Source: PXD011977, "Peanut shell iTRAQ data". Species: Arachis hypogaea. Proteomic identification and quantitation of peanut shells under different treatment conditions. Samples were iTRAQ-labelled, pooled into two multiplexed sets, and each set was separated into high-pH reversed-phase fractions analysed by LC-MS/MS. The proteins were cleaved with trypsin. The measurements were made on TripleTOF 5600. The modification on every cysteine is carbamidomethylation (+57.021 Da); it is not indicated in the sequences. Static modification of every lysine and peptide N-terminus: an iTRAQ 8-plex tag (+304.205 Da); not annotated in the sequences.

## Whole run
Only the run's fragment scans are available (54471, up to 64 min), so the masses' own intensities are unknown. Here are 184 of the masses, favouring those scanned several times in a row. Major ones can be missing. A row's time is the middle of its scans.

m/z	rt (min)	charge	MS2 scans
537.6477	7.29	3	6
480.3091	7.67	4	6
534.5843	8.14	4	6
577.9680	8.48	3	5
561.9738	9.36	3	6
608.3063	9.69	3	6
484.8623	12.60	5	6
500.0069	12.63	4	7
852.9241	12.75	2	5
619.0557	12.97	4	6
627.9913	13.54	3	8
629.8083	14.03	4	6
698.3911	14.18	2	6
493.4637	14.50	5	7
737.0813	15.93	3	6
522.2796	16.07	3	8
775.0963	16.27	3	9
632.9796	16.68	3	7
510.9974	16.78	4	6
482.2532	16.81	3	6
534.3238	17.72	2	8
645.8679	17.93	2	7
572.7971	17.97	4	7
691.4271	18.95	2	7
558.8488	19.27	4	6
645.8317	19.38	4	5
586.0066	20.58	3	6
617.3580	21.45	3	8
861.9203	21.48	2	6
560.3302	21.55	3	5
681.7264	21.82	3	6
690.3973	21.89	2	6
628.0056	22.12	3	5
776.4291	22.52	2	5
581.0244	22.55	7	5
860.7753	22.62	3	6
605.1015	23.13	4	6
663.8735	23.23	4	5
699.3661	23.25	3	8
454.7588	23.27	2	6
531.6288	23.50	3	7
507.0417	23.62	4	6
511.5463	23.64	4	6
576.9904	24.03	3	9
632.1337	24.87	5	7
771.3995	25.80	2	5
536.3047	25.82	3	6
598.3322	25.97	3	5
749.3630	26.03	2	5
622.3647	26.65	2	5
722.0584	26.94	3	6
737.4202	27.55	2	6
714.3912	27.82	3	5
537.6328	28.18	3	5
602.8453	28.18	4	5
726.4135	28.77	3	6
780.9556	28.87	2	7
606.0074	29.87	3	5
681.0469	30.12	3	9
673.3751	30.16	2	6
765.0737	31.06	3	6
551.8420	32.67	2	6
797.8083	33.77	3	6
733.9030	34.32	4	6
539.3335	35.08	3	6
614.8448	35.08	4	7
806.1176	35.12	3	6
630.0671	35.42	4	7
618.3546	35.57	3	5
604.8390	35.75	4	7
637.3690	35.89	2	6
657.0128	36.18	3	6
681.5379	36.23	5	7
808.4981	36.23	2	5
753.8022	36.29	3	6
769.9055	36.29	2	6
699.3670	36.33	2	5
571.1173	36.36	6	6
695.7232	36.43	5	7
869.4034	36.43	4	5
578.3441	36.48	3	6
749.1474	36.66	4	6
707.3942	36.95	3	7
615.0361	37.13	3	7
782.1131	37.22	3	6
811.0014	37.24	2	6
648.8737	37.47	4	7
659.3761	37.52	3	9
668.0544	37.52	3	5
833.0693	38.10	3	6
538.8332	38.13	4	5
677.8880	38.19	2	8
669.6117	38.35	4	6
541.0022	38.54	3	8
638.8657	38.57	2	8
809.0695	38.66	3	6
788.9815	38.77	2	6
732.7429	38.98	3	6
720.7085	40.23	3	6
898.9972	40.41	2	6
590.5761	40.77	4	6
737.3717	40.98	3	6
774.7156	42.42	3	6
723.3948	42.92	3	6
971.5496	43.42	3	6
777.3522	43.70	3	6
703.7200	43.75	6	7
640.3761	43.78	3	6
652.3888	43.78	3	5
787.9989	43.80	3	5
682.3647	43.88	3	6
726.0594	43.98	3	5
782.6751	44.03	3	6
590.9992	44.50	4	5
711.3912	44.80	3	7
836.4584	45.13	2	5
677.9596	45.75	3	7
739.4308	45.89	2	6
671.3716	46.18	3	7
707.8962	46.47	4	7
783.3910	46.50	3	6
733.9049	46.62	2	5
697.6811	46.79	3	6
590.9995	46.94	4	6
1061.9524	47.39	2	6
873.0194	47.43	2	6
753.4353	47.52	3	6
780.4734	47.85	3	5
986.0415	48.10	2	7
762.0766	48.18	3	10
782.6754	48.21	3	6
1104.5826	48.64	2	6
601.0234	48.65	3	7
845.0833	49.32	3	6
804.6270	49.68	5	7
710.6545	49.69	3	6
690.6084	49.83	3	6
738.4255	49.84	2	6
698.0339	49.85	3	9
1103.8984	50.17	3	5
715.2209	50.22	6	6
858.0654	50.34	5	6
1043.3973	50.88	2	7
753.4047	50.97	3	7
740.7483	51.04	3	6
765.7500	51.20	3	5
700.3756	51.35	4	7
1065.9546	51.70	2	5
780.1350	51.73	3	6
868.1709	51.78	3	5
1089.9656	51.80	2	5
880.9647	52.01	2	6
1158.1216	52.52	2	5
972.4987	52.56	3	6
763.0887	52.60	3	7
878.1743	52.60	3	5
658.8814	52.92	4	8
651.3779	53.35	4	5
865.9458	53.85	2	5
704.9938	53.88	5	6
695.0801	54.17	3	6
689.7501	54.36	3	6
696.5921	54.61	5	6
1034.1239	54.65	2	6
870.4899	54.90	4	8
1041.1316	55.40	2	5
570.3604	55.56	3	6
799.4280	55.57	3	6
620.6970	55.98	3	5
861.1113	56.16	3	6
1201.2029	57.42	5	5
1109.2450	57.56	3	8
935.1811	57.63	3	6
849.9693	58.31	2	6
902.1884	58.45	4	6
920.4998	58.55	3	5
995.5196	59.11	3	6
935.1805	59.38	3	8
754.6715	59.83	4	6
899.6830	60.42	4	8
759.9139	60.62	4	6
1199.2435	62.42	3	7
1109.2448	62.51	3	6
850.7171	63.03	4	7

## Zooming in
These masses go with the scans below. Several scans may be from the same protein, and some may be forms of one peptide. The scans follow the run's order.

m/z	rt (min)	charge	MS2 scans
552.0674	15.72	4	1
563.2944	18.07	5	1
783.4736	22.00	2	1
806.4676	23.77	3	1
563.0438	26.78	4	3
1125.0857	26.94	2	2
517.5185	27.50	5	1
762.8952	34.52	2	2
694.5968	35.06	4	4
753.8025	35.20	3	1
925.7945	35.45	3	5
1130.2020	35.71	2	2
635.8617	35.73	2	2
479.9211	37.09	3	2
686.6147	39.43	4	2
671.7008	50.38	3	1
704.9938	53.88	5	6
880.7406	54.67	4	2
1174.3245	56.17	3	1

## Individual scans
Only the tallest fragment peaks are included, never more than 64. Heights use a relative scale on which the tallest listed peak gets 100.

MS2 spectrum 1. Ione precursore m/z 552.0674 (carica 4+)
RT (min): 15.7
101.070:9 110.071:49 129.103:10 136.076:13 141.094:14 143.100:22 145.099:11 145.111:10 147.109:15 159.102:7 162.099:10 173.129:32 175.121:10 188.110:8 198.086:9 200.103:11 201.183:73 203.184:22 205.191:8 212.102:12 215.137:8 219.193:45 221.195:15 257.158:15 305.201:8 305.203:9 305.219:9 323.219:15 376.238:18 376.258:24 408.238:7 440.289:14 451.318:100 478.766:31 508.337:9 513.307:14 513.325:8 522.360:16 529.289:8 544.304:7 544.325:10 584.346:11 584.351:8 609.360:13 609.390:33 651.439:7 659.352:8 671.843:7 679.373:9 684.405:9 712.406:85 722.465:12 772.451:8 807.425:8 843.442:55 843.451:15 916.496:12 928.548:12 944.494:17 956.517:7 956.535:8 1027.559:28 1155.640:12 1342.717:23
Proposed peptides:
* AHAQMLAQQSLISAK | 99%
Annotated peaks:
| m/z | ion |
|---|---|
| 101.07 | Imm-Q |
| 110.07 | Imm-H |
| 200.10 | internal-AQ |
| 257.16 | b2++ |
| 305.20 | y3++ |
| 451.32 | y1+ |
| 478.77 | b6++ |
| 513.31 | b2+ |
| 522.36 | y2+ |
| 584.35 | b3+ |
| 609.39 | y3+ |
| 684.41 | a4+ |
| 712.41 | b4+ |
| 722.47 | y4+ |
| 843.44 | b5+ |
| 956.54 | b6+ |
| 1027.56 | b7+ |
| 1155.64 | b8+ |

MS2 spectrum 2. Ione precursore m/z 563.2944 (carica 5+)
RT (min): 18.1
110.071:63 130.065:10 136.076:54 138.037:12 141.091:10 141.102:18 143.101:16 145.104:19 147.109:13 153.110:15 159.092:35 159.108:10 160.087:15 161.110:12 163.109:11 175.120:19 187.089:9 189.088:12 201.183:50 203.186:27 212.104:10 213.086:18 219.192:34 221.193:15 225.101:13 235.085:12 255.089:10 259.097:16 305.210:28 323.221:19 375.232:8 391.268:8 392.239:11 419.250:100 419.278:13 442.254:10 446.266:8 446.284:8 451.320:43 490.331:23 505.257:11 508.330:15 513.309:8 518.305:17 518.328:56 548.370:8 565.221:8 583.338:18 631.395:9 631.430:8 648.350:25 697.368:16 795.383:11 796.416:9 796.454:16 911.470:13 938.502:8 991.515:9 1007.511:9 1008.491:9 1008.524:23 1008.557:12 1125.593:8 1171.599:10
Proposed peptides:
* NVIIWGNHSSTQYPDVNHATVR | 99%
Annotated peaks:
| m/z | ion |
|---|---|
| 110.07 | Imm-H |
| 136.08 | Imm-Y |
| 159.09 | Imm-W |
| 175.12 | y1+ |
| 189.09 | internal-ST |
| 213.09 | internal-PD |
| 225.10 | internal-HS |
| 375.23 | y3+ |
| 391.27 | a1+ |
| 419.25 | b1+ |
| 446.27 | y4+ |
| 490.33 | a2+ |
| 518.33 | b2+ |
| 583.34 | y5+ |
| 697.37 | y6+ |
| 796.45 | y7+ |
| 911.47 | y8+ |
| 991.52 | y9-NH3+ |
| 1008.52 | y9+ |
| 1171.60 | y10+ |

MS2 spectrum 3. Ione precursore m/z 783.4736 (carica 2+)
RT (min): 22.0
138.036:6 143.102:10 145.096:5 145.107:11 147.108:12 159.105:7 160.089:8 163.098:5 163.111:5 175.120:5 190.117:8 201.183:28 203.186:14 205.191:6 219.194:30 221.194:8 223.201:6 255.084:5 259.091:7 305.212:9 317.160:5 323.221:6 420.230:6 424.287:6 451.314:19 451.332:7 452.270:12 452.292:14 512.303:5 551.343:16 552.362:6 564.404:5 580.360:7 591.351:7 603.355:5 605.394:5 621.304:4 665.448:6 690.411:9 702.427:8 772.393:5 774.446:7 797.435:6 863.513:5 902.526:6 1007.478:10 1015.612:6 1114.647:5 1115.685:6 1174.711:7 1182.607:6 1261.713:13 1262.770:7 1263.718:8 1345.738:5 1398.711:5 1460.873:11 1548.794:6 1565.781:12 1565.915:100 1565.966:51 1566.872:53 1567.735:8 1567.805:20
Proposed peptides: unknown

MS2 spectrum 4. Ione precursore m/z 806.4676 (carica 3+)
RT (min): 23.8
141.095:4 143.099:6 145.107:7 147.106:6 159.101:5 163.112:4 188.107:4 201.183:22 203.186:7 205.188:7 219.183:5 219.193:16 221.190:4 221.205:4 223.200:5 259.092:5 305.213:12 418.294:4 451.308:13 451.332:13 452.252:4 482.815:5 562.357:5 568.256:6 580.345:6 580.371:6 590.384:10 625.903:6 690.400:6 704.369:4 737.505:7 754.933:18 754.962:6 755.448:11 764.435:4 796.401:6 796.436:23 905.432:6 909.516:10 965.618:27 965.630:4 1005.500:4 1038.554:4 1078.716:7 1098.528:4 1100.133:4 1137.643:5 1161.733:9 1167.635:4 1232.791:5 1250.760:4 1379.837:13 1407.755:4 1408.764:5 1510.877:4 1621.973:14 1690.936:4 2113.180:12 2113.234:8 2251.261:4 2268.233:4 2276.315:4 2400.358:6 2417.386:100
Proposed peptides:
* KLDLTAEELSEEK | 99%
Annotated peaks:
| m/z | ion |
|---|---|
| 305.21 | tag ion |
| 562.36 | y2-H2O+ |
| 580.37 | y2+ |
| 590.38 | b5++ |
| 625.90 | b6++ |
| 737.51 | b1+ |
| 754.93 | b8++ |
| 796.44 | y4+ |
| 909.52 | y5+ |
| 965.63 | b3+ |
| 1038.55 | y6+ |
| 1078.72 | b4+ |
| 1161.73 | b5-H2O+ |
| 1232.79 | b6-H2O+ |
| 1379.84 | b7+ |
| 1621.97 | b9+ |
| 2417.39 | precursor+ |

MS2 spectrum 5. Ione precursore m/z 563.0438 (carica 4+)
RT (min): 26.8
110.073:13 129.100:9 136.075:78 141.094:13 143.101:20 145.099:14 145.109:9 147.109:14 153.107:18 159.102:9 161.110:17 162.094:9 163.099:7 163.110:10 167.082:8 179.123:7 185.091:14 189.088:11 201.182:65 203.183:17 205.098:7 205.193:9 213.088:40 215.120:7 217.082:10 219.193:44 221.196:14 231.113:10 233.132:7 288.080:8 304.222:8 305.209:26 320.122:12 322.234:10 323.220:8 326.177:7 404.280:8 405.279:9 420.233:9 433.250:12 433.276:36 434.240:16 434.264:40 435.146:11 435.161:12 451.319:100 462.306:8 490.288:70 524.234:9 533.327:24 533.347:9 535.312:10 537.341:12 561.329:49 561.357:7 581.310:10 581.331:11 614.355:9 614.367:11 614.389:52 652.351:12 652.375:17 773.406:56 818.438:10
Proposed peptides:
* QGAPDLSEFGDDVYK | 90%
Annotated peaks:
| m/z | ion |
|---|---|
| 136.08 | Imm-Y |
| 288.08 | internal-GDD |
| 320.12 | internal-FGD |
| 405.28 | a1+ |
| 433.28 | b1+ |
| 451.32 | y1+ |
| 462.31 | a2+ |
| 490.29 | b2+ |
| 533.33 | a3+ |
| 561.33 | b3+ |
| 614.39 | y2+ |
| 773.41 | b5+ |

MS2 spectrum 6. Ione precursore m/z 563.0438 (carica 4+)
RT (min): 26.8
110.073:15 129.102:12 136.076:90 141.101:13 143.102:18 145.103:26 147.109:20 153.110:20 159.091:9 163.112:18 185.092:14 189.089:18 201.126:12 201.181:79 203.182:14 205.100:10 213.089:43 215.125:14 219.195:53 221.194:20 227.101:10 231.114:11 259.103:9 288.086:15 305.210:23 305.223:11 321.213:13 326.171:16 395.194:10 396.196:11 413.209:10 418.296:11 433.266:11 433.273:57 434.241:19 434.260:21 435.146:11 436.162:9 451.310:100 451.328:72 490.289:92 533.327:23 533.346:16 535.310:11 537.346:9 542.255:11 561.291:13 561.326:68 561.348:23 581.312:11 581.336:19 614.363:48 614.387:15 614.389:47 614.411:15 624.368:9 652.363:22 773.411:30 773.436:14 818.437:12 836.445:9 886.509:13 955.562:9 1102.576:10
Same precursor as scan 5 and at about the same time. Shared peaks include that scan's b1+, b2+, b3+, b5+, y1+ and y2+.
Proposed peptides:
* QGAPDLSEFGDDVYK | 99%
Annotated peaks:
| m/z | ion |
|---|---|
| 136.08 | Imm-Y |
| 288.09 | internal-GDD |
| 326.17 | internal-PDL |
| 433.27 | b1+ |
| 451.31 | y1+ |
| 490.29 | b2+ |
| 533.33 | a3+ |
| 561.33 | b3+ |
| 614.39 | y2+ |
| 773.41 | b5+ |
| 886.51 | b6+ |
| 1102.58 | b8+ |

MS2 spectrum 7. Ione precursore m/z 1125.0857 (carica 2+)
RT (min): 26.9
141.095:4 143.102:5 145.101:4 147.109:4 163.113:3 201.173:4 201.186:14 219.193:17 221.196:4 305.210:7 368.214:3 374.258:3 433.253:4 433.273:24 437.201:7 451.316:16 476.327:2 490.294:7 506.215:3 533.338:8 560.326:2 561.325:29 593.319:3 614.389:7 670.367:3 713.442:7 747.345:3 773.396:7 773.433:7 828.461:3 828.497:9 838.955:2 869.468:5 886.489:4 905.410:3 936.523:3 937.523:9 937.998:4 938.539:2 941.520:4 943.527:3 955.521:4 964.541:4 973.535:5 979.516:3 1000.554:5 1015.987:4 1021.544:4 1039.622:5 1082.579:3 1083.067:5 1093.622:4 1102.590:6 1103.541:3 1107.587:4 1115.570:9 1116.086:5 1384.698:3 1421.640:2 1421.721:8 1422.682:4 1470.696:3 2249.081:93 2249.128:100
The same neutral mass as scan 5, in a different charge state and at about the same time. Recurring here: scan 5's b1+, b2+, b3+, b5+, y1+ and y2+.
Proposed peptides:
* QGAPDLSEFGDDVYK | 99%
Annotated peaks:
| m/z | ion |
|---|---|
| 305.21 | tag ion |
| 433.27 | b1+ |
| 451.32 | y1+ |
| 490.29 | b2+ |
| 533.34 | a3+ |
| 561.33 | b3+ |
| 614.39 | y2+ |
| 713.44 | y3+ |
| 773.40 | b5+ |
| 828.46 | y4+ |
| 869.47 | b6-NH3+ |
| 886.49 | b6+ |
| 955.52 | b7-H2O+ |
| 973.54 | b7+ |
| 1102.59 | b8+ |
| 1116.09 | precursor-H2O++ |

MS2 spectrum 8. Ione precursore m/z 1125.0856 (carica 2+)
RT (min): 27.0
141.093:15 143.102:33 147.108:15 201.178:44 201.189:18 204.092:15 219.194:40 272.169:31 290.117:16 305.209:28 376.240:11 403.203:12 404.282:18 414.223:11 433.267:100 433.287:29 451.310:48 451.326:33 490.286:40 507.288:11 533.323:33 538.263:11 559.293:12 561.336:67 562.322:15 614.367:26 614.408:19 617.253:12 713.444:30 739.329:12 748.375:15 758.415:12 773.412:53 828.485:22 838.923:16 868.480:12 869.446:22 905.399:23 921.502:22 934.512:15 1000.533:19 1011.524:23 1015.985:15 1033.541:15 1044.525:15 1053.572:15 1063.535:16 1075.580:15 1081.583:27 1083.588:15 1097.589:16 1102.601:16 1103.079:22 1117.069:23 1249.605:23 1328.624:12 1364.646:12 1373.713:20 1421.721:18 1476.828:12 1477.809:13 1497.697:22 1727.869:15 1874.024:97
Same precursor as scan 7 and at about the same time. Recurring here: scan 7's b1+, b2+, b3+, b5+, y1+ and y3+.
Proposed peptides:
* QGAPDLSEFGDDVYK | 99%
Annotated peaks:
| m/z | ion |
|---|---|
| 433.27 | b1+ |
| 451.33 | y1+ |
| 490.29 | b2+ |
| 561.34 | b3+ |
| 713.44 | y3+ |
| 773.41 | b5+ |
| 828.49 | y4+ |
| 868.48 | b6-H2O+ |
| 1000.53 | y6+ |
| 1421.72 | b11+ |

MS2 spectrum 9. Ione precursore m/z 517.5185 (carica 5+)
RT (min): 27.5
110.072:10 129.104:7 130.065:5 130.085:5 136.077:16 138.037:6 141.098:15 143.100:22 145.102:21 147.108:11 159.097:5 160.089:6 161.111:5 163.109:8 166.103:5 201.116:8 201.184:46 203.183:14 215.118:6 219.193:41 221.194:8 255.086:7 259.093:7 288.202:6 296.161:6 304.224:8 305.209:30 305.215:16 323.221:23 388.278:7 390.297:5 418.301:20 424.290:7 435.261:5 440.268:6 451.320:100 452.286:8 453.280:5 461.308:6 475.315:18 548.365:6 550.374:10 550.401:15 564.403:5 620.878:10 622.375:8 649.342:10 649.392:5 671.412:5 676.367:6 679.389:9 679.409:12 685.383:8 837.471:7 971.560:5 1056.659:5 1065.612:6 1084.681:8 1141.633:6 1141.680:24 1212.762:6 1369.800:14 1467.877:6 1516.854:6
Proposed peptides:
* LGFGLGADKPPTSALVK | 90%
Annotated peaks:
| m/z | ion |
|---|---|
| 296.16 | internal-PPT |
| 305.22 | tag ion |
| 390.30 | a1+ |
| 418.30 | b1+ |
| 451.32 | y1+ |
| 453.28 | y6-NH3++ |
| 475.32 | b2+ |
| 622.38 | b3+ |
| 679.41 | b4+ |
| 1467.88 | b9+ |

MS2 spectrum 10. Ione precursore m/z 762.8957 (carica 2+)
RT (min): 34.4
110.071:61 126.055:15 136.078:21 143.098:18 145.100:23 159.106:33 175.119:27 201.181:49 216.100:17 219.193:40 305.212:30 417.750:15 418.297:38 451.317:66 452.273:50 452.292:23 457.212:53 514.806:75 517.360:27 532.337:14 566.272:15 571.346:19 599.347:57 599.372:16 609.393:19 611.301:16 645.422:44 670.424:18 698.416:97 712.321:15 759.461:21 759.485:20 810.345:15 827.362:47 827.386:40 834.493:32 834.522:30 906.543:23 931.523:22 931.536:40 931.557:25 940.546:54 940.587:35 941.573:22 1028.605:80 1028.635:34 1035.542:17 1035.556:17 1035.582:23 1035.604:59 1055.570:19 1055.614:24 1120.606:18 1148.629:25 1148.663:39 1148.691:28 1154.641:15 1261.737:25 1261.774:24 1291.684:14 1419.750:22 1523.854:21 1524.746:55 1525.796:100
Proposed peptides:
* FFVPPFDHQS | 98%
Annotated peaks:
| m/z | ion |
|---|---|
| 110.07 | Imm-H |
| 216.10 | y2-H2O+ |
| 305.21 | tag ion |
| 452.27 | b1+ |
| 571.35 | a2+ |
| 599.35 | b2+ |
| 670.42 | a3+ |
| 698.42 | b3+ |
| 810.35 | y7-NH3+ |
| 827.36 | y7+ |
| 1154.64 | b7+ |
| 1291.68 | b8+ |
| 1419.75 | b9+ |

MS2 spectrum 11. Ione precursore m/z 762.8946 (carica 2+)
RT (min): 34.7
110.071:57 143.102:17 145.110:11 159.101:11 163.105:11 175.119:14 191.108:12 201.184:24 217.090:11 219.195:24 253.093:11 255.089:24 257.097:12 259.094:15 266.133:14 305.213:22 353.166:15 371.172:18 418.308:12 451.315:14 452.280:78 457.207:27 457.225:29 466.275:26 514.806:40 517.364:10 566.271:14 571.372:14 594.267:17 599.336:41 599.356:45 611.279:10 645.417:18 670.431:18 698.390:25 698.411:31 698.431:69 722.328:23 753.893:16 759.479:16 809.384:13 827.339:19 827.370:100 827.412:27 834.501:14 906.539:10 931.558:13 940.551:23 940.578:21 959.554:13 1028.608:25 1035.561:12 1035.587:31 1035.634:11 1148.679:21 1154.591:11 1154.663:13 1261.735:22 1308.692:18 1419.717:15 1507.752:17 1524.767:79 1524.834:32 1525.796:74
The same precursor as scan 10 and at about the same time. Shared peaks include that scan's b1+, b2+, b3+ and y7+.
Proposed peptides:
* FFVPPFDHQS | 95%
Annotated peaks:
| m/z | ion |
|---|---|
| 110.07 | Imm-H |
| 305.21 | tag ion |
| 371.17 | y3+ |
| 452.28 | b1+ |
| 457.21 | internal-PPFD |
| 594.27 | internal-PPFDH |
| 599.36 | b2+ |
| 670.43 | a3+ |
| 698.41 | b3+ |
| 722.33 | internal-PPFDHQ |
| 753.89 | precursor-H2O++ |
| 827.37 | y7+ |
| 1419.72 | b9+ |

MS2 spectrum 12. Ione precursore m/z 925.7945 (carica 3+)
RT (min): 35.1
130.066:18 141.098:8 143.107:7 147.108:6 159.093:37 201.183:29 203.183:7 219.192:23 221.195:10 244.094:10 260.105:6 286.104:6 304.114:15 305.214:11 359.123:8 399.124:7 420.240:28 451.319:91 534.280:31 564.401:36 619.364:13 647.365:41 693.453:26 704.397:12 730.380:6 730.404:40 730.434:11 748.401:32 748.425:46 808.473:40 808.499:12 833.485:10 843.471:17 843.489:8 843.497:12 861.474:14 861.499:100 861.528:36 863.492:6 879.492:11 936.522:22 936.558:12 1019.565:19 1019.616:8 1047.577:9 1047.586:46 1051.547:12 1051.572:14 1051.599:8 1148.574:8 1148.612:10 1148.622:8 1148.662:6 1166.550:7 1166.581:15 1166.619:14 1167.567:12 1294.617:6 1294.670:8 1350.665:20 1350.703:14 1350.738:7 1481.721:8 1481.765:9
Proposed peptides:
* DNLTLWTSDMQDDGADEIK | 99%
Annotated peaks:
| m/z | ion |
|---|---|
| 159.09 | Imm-W |
| 244.09 | internal-QD |
| 260.11 | internal-MQ |
| 286.10 | internal-TSD-H2O |
| 304.11 | internal-TSD |
| 305.21 | tag ion |
| 420.24 | b1+ |
| 451.32 | y1+ |
| 534.28 | b2+ |
| 564.40 | y2+ |
| 619.36 | a3+ |
| 647.37 | b3+ |
| 693.45 | y3+ |
| 730.40 | b4-H2O+ |
| 748.43 | b4+ |
| 808.47 | y4+ |
| 843.49 | b5-H2O+ |
| 861.50 | b5+ |
| 879.49 | y5+ |
| 936.52 | y6+ |
| 1047.58 | b6+ |
| 1051.55 | y7+ |
| 1148.57 | y8-H2O+ |
| 1148.62 | b7+ |
| 1166.58 | y8+ |
| 1294.62 | y9+ |
| 1350.70 | b9+ |
| 1481.72 | b10+ |

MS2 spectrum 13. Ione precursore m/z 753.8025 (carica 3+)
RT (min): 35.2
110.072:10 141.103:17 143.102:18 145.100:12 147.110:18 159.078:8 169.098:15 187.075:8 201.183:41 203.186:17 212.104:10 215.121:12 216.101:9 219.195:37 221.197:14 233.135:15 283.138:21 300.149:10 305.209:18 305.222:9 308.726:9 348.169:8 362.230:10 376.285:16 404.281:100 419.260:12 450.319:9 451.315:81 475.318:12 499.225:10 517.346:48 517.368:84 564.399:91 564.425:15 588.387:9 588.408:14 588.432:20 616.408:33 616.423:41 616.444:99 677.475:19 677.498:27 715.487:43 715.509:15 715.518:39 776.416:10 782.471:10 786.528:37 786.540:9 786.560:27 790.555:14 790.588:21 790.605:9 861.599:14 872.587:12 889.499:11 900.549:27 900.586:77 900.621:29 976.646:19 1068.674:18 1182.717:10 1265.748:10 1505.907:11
Proposed peptides:
* VLVVANPANTN[Deamidated]ALILK | 95%
Annotated peaks:
| m/z | ion |
|---|---|
| 141.10 | internal-PA-CO |
| 169.10 | internal-PA |
| 212.10 | internal-NP |
| 283.14 | internal-ANP |
| 376.29 | a1+ |
| 404.28 | b1+ |
| 451.32 | y1+ |
| 517.37 | b2+ |
| 564.40 | y2+ |
| 588.43 | a3+ |
| 616.42 | b3+ |
| 677.48 | y3+ |
| 715.51 | b4+ |
| 786.54 | b5+ |
| 790.56 | y4+ |
| 861.60 | y5+ |
| 872.59 | a6+ |
| 900.59 | b6+ |
| 976.65 | y6+ |
| 1068.67 | b8+ |
| 1182.72 | b9+ |
| 1265.75 | b10-H2O+ |

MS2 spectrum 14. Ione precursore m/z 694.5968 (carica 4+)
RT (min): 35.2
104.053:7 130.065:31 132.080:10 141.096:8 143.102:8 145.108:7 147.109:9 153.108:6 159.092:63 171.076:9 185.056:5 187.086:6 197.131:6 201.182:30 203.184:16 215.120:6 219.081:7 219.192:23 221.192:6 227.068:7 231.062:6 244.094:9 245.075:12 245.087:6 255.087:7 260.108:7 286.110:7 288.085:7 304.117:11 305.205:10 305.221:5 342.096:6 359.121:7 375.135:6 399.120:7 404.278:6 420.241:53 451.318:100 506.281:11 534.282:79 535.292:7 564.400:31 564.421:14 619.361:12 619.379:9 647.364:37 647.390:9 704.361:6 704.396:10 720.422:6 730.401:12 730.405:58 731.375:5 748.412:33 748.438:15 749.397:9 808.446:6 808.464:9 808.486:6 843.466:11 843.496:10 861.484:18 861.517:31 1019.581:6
Same neutral mass as scan 12, in a different charge state and at about the same time. The peaks in common include scan 12's b1+, b2+, b3+, b4+, b5+, y1+, y2+ and y4+.
Proposed peptides:
* DNLTLWTSDMQDDGADEIK | 90%
Annotated peaks:
| m/z | ion |
|---|---|
| 104.05 | Imm-M |
| 159.09 | Imm-W |
| 231.06 | internal-DD |
| 244.09 | internal-QD |
| 245.08 | internal-DE |
| 359.12 | internal-QDD |
| 420.24 | b1+ |
| 451.32 | y1+ |
| 506.28 | a2+ |
| 534.28 | b2+ |
| 564.40 | y2+ |
| 619.38 | a3+ |
| 647.36 | b3+ |
| 720.42 | a4+ |
| 730.41 | b4-H2O+ |
| 731.38 | b4-NH3+ |
| 748.41 | b4+ |
| 808.46 | y4+ |
| 843.50 | b5-H2O+ |
| 861.48 | b5+ |

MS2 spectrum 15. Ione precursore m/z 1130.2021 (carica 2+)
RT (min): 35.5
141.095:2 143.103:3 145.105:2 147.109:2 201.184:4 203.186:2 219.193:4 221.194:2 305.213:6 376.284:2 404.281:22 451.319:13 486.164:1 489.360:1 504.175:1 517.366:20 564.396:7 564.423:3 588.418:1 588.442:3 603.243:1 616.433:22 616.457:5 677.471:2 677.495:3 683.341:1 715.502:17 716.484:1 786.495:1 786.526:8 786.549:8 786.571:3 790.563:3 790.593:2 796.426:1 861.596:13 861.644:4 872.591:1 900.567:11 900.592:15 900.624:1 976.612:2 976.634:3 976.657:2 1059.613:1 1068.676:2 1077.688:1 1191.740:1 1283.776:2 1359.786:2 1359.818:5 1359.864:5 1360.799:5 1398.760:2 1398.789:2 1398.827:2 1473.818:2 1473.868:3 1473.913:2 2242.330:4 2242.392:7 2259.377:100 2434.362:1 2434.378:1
Same neutral mass as scan 13, at another charge and at about the same time. Recurring here: scan 13's b5+, b6+, b8+, y1+, y2+, y4+, y5+ and y6+.
Proposed peptides:
* VLVVANPANTN[Deamidated]ALILK | 99%
Annotated peaks:
| m/z | ion |
|---|---|
| 305.21 | tag ion |
| 376.28 | a1+ |
| 404.28 | b1+ |
| 451.32 | y1+ |
| 517.37 | b2+ |
| 564.40 | y2+ |
| 588.44 | a3+ |
| 616.43 | b3+ |
| 677.50 | y3+ |
| 715.50 | b4+ |
| 786.55 | b5+ |
| 790.56 | y4+ |
| 861.60 | y5+ |
| 872.59 | a6+ |
| 900.59 | b6+ |
| 976.63 | y6+ |
| 1068.68 | b8+ |
| 1077.69 | y7+ |
| 1191.74 | y8+ |
| 1283.78 | b10+ |
| 1359.82 | y10+ |
| 1398.79 | b11+ |
| 1473.87 | y11+ |

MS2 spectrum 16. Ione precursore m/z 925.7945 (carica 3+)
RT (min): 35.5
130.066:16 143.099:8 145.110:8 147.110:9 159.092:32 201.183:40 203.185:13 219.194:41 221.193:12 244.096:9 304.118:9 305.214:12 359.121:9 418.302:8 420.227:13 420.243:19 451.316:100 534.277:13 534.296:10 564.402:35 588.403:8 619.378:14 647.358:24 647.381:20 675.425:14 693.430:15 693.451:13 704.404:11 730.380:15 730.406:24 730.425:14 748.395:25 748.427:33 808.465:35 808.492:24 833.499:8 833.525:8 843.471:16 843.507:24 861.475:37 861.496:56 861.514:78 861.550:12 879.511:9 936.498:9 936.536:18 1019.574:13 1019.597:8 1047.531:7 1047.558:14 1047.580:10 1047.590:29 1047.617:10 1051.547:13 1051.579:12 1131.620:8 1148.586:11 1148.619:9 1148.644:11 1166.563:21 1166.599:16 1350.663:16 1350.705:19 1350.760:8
Same precursor as scan 12 and at about the same time. The peaks in common include scan 12's y1+, y2+, y3+, y4+, y5+, y6+, y7+ and y8+.
Proposed peptides:
* DNLTLWTSDMQDDGADEIK | 99%
Annotated peaks:
| m/z | ion |
|---|---|
| 159.09 | Imm-W |
| 305.21 | tag ion |
| 359.12 | internal-QDD |
| 420.24 | b1+ |
| 451.32 | y1+ |
| 534.28 | b2+ |
| 564.40 | y2+ |
| 619.38 | a3+ |
| 647.36 | b3+ |
| 675.43 | y3-H2O+ |
| 693.45 | y3+ |
| 730.41 | b4-H2O+ |
| 748.43 | b4+ |
| 808.47 | y4+ |
| 833.50 | a5+ |
| 861.50 | b5+ |
| 879.51 | y5+ |
| 936.54 | y6+ |
| 1047.58 | b6+ |
| 1051.55 | y7+ |
| 1131.62 | b7-NH3+ |
| 1148.59 | y8-H2O+ |
| 1148.62 | b7+ |
| 1166.60 | y8+ |
| 1350.71 | b9+ |

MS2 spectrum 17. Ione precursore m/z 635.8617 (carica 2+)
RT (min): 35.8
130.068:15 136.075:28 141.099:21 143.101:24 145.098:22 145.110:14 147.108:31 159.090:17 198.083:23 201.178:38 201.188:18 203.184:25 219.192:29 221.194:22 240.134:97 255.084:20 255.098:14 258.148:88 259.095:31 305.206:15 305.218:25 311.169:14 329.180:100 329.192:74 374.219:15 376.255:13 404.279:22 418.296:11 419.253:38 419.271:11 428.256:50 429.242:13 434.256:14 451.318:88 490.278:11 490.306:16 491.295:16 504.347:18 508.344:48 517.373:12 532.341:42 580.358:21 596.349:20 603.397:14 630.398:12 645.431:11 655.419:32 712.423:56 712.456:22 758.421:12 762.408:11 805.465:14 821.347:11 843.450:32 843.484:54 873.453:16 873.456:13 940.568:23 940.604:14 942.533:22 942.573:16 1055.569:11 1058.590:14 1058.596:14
Proposed peptides: none found

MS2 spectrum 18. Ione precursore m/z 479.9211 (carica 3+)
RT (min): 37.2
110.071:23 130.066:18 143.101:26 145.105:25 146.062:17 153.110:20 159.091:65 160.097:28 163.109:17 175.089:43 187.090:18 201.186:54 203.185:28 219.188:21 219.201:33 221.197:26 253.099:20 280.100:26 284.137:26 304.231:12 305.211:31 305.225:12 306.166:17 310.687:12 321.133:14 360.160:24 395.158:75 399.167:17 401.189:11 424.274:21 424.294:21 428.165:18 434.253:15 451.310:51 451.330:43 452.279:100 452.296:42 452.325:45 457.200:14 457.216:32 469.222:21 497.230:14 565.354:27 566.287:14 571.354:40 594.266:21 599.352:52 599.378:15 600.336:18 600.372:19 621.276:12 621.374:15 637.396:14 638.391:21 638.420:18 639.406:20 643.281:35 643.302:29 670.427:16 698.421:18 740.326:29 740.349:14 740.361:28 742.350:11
Compared with scan 11, this peptide measures about 87.03 Da lighter. The peaks in common include scan 11's b1+, b2+ and b3+. Moved by the same mass: that scan's y3+ to 284.14 (y2+ here), y7+ to 740.33 (y6+ here).
Proposed peptides:
* FFVPPFDHQ | 98%
Annotated peaks:
| m/z | ion |
|---|---|
| 110.07 | Imm-H |
| 284.14 | y2+ |
| 360.16 | internal-PFD |
| 399.17 | y3+ |
| 424.29 | a1+ |
| 452.28 | b1+ |
| 571.35 | a2+ |
| 594.27 | internal-PPFDH |
| 599.35 | b2+ |
| 643.28 | y5+ |
| 670.43 | a3+ |
| 698.42 | b3+ |
| 740.33 | y6+ |

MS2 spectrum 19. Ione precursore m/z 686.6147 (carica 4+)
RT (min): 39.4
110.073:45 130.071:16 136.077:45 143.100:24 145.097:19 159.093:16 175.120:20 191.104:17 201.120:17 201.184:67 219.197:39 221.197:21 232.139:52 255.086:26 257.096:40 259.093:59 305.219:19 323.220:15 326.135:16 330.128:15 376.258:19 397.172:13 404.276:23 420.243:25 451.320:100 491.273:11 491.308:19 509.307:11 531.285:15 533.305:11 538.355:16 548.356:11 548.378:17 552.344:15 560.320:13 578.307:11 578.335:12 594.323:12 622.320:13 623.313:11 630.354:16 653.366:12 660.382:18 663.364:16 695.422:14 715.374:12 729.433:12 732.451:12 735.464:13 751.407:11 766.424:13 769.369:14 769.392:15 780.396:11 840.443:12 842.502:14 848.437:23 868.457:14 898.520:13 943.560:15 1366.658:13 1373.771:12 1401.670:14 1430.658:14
Proposed peptides:
* N[Deamidated]AMFVPHYTLNAHTIVVALNGR | 15%
* NAMFVPHYTLNAHTIVVALN[Deamidated]GR | 15%
Annotated peaks (top candidate):
| m/z | ion |
|---|---|
| 110.07 | Imm-H |
| 136.08 | Imm-Y |
| 175.12 | y1+ |
| 232.14 | y2+ |
| 420.24 | b1+ |
| 491.27 | b2+ |
| 594.32 | a3+ |
| 622.32 | b3+ |
| 769.39 | b4+ |
| 868.46 | b5+ |
| 1366.66 | b9+ |

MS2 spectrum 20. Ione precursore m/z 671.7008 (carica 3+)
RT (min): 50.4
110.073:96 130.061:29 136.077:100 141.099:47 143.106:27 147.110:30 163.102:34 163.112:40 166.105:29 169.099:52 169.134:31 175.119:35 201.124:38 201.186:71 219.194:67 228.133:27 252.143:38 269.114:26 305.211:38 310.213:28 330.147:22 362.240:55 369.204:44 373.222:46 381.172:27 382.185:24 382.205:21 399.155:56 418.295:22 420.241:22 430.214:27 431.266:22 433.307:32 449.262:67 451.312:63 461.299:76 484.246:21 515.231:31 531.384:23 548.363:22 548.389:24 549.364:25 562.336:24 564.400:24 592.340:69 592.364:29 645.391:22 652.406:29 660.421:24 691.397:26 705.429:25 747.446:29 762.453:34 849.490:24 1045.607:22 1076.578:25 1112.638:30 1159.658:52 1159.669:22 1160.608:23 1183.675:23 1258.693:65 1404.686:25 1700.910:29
Proposed peptides:
* GVMLGADQPVILHMLD | 75%
Annotated peaks:
| m/z | ion |
|---|---|
| 110.07 | Imm-H |
| 362.24 | b1+ |
| 433.31 | a2+ |
| 461.30 | b2+ |
| 515.23 | y4+ |
| 592.34 | b3+ |
| 705.43 | b4+ |
| 762.45 | b5+ |
| 1076.58 | b8+ |

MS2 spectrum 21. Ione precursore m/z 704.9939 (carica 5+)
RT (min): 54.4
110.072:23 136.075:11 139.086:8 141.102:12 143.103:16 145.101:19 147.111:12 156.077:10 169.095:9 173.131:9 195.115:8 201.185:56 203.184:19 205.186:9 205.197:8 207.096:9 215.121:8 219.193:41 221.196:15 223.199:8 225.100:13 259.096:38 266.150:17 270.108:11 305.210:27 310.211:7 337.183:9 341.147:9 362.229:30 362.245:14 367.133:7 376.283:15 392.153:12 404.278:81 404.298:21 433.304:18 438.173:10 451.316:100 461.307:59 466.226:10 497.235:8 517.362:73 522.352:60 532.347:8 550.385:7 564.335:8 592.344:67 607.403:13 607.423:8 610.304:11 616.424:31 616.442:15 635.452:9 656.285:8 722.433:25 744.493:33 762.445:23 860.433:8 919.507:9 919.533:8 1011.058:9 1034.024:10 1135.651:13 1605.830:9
Proposed peptides:
* GVMLGPDQPVILHMLDIPPAAESLN[Deamidated]GVK | 90%
Annotated peaks:
| m/z | ion |
|---|---|
| 110.07 | Imm-H |
| 266.15 | internal-PPA |
| 270.11 | internal-GPD |
| 305.21 | tag ion |
| 310.21 | internal-PVI |
| 341.15 | internal-PDQ |
| 362.23 | b1+ |
| 433.30 | a2+ |
| 451.32 | y1+ |
| 461.31 | b2+ |
| 466.23 | internal-PPAAE |
| 550.39 | y2+ |
| 592.34 | b3+ |
| 607.40 | y3+ |
| 722.43 | y4+ |
| 762.45 | b5+ |
| 1011.06 | b16++ |

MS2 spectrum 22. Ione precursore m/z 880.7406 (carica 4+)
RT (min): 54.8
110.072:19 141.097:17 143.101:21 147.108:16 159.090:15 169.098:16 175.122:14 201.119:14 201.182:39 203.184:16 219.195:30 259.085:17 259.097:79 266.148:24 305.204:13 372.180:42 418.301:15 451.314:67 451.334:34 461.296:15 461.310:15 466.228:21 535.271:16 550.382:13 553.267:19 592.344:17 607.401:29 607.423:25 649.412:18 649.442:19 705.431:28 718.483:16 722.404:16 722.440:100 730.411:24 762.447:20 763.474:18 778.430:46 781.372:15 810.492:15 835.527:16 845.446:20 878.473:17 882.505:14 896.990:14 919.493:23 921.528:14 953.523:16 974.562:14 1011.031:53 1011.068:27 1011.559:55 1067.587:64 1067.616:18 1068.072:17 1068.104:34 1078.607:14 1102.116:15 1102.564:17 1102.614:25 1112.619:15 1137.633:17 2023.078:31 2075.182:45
Relative to scan 21, the neutral mass is about 1.00 Da lighter. The peaks in common include scan 21's b2+, b3+, b5+, y1+, y2+ and y3+.
Proposed peptides:
* GVMLGPDQPVILHMLDIPPAAESLNGVK | 90%
Annotated peaks:
| m/z | ion |
|---|---|
| 110.07 | Imm-H |
| 266.15 | internal-PPA |
| 451.31 | y1+ |
| 461.30 | b2+ |
| 466.23 | internal-PPAAE |
| 550.38 | y2+ |
| 592.34 | b3+ |
| 607.40 | y3+ |
| 705.43 | b4+ |
| 762.45 | b5+ |
| 896.99 | b14++ |
| 953.52 | b15++ |
| 1011.03 | b16++ |
| 1067.59 | b17++ |
| 1102.56 | b8+ |
| 1102.61 | y18-H2O++ |

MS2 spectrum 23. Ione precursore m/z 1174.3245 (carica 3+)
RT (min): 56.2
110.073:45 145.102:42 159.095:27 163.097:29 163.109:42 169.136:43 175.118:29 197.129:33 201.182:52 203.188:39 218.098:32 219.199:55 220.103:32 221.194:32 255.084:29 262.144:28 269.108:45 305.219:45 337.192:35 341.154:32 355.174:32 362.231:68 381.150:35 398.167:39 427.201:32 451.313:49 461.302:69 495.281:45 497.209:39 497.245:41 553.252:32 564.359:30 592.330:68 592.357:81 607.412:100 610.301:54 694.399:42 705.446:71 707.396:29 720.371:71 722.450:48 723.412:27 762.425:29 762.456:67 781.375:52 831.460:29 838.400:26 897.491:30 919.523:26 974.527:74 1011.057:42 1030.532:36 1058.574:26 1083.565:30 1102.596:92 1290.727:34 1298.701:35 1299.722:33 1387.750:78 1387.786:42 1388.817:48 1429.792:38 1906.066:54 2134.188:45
The same neutral mass as scan 21, at another charge, but 2 min later. Recurring here: that scan's b1+, b2+, b3+, b5+, b16++, y1+, y3+ and y4+.
Proposed peptides:
* GVMLGPDQPVILHMLDIPPAAESLN[Deamidated]GVK | 90%
Annotated peaks:
| m/z | ion |
|---|---|
| 110.07 | Imm-H |
| 362.23 | b1+ |
| 398.17 | internal-GPDQ |
| 451.31 | y1+ |
| 461.30 | b2+ |
| 495.28 | internal-ILHM |
| 564.36 | a3+ |
| 592.36 | b3+ |
| 607.41 | y3+ |
| 694.40 | y11++ |
| 722.45 | y4+ |
| 762.46 | b5+ |
| 831.46 | b13++ |
| 974.53 | b7+ |
| 1011.06 | b16++ |
| 1058.57 | b17-H2O++ |
| 1102.60 | b8+ |
| 1290.73 | y10+ |
| 1298.70 | b10+ |
| 1387.79 | y11+ |
| 1906.07 | b15+ |
| 2134.19 | b17+ |

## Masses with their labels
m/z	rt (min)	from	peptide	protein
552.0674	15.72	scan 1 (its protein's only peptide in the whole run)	AHAQMLAQQSLISAK	argininosuccinate lyase (A0A445BTQ3) (rests on one peptide)
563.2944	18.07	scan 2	NVIIWGNHSSTQYPDVNHATVR	malate dehydrogenase (A0A444XPX7)
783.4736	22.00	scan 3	unassigned	-
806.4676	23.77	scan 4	KLDLTAEELSEEK	malate dehydrogenase (A0A444XPX7)
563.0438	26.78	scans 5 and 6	QGAPDLSEFGDDVYK	AB hydrolase-1 domain-containing protein (A0A444X4J3)
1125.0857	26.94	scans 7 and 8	QGAPDLSEFGDDVYK	AB hydrolase-1 domain-containing protein (A0A444X4J3)
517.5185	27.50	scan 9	LGFGLGADKPPTSALVK	AB hydrolase-1 domain-containing protein (A0A444X4J3)
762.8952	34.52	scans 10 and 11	FFVPPFDHQS	Iso-Ara h3 (Q0GM57)
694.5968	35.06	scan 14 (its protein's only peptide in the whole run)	DNLTLWTSDMQDDGADEIK	14-3-3 domain-containing protein (A0A445C9D4) (rests on one peptide)
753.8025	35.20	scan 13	VLVVANPANTN[Deamidated]ALILK	malate dehydrogenase (A0A444XPX7)
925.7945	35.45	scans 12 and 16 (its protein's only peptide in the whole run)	DNLTLWTSDMQDDGADEIK	14-3-3 domain-containing protein (A0A445C9D4) (rests on one peptide)
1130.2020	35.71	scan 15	VLVVANPANTN[Deamidated]ALILK	malate dehydrogenase (A0A444XPX7)
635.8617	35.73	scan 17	unassigned	-
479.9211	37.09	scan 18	FFVPPFDHQ	Iso-Ara h3 (Q0GM57)
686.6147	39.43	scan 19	N[Deamidated]AMFVPHYTLNAHTIVVALNGR (only a guess)	Iso-Ara h3 (Q0GM57), if the peptide is right
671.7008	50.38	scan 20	GVMLGADQPVILHMLD (uncertain)	malate dehydrogenase (A0A444XPX7), if the peptide is right
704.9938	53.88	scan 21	GVMLGPDQPVILHMLDIPPAAESLN[Deamidated]GVK	a variant or close relative of malate dehydrogenase (A0A444XPX7)
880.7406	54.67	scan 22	GVMLGPDQPVILHMLDIPPAAESLNGVK	a variant or close relative of malate dehydrogenase (A0A444XPX7)
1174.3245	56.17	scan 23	GVMLGPDQPVILHMLDIPPAAESLN[Deamidated]GVK	a variant or close relative of malate dehydrogenase (A0A444XPX7)

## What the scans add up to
- Scans 2, 4, 13, 15, 21, 22 and 23: 4 peptides of malate dehydrogenase (Ahy_B09g097821, A0A444XPX7) or of its close relatives. Scan 20 may belong here too.
- Scans 5, 6, 7, 8 and 9: 2 peptides of AB hydrolase-1 domain-containing protein (Ahy_B10g104010, A0A444X4J3). These scans cover residues 136-167 of its 272 residues.
- Scans 10, 11 and 18: 2 peptides of Iso-Ara h3 (Q0GM57). These scans cover residues 498-507 of its 512 residues. Scan 19 may belong here too.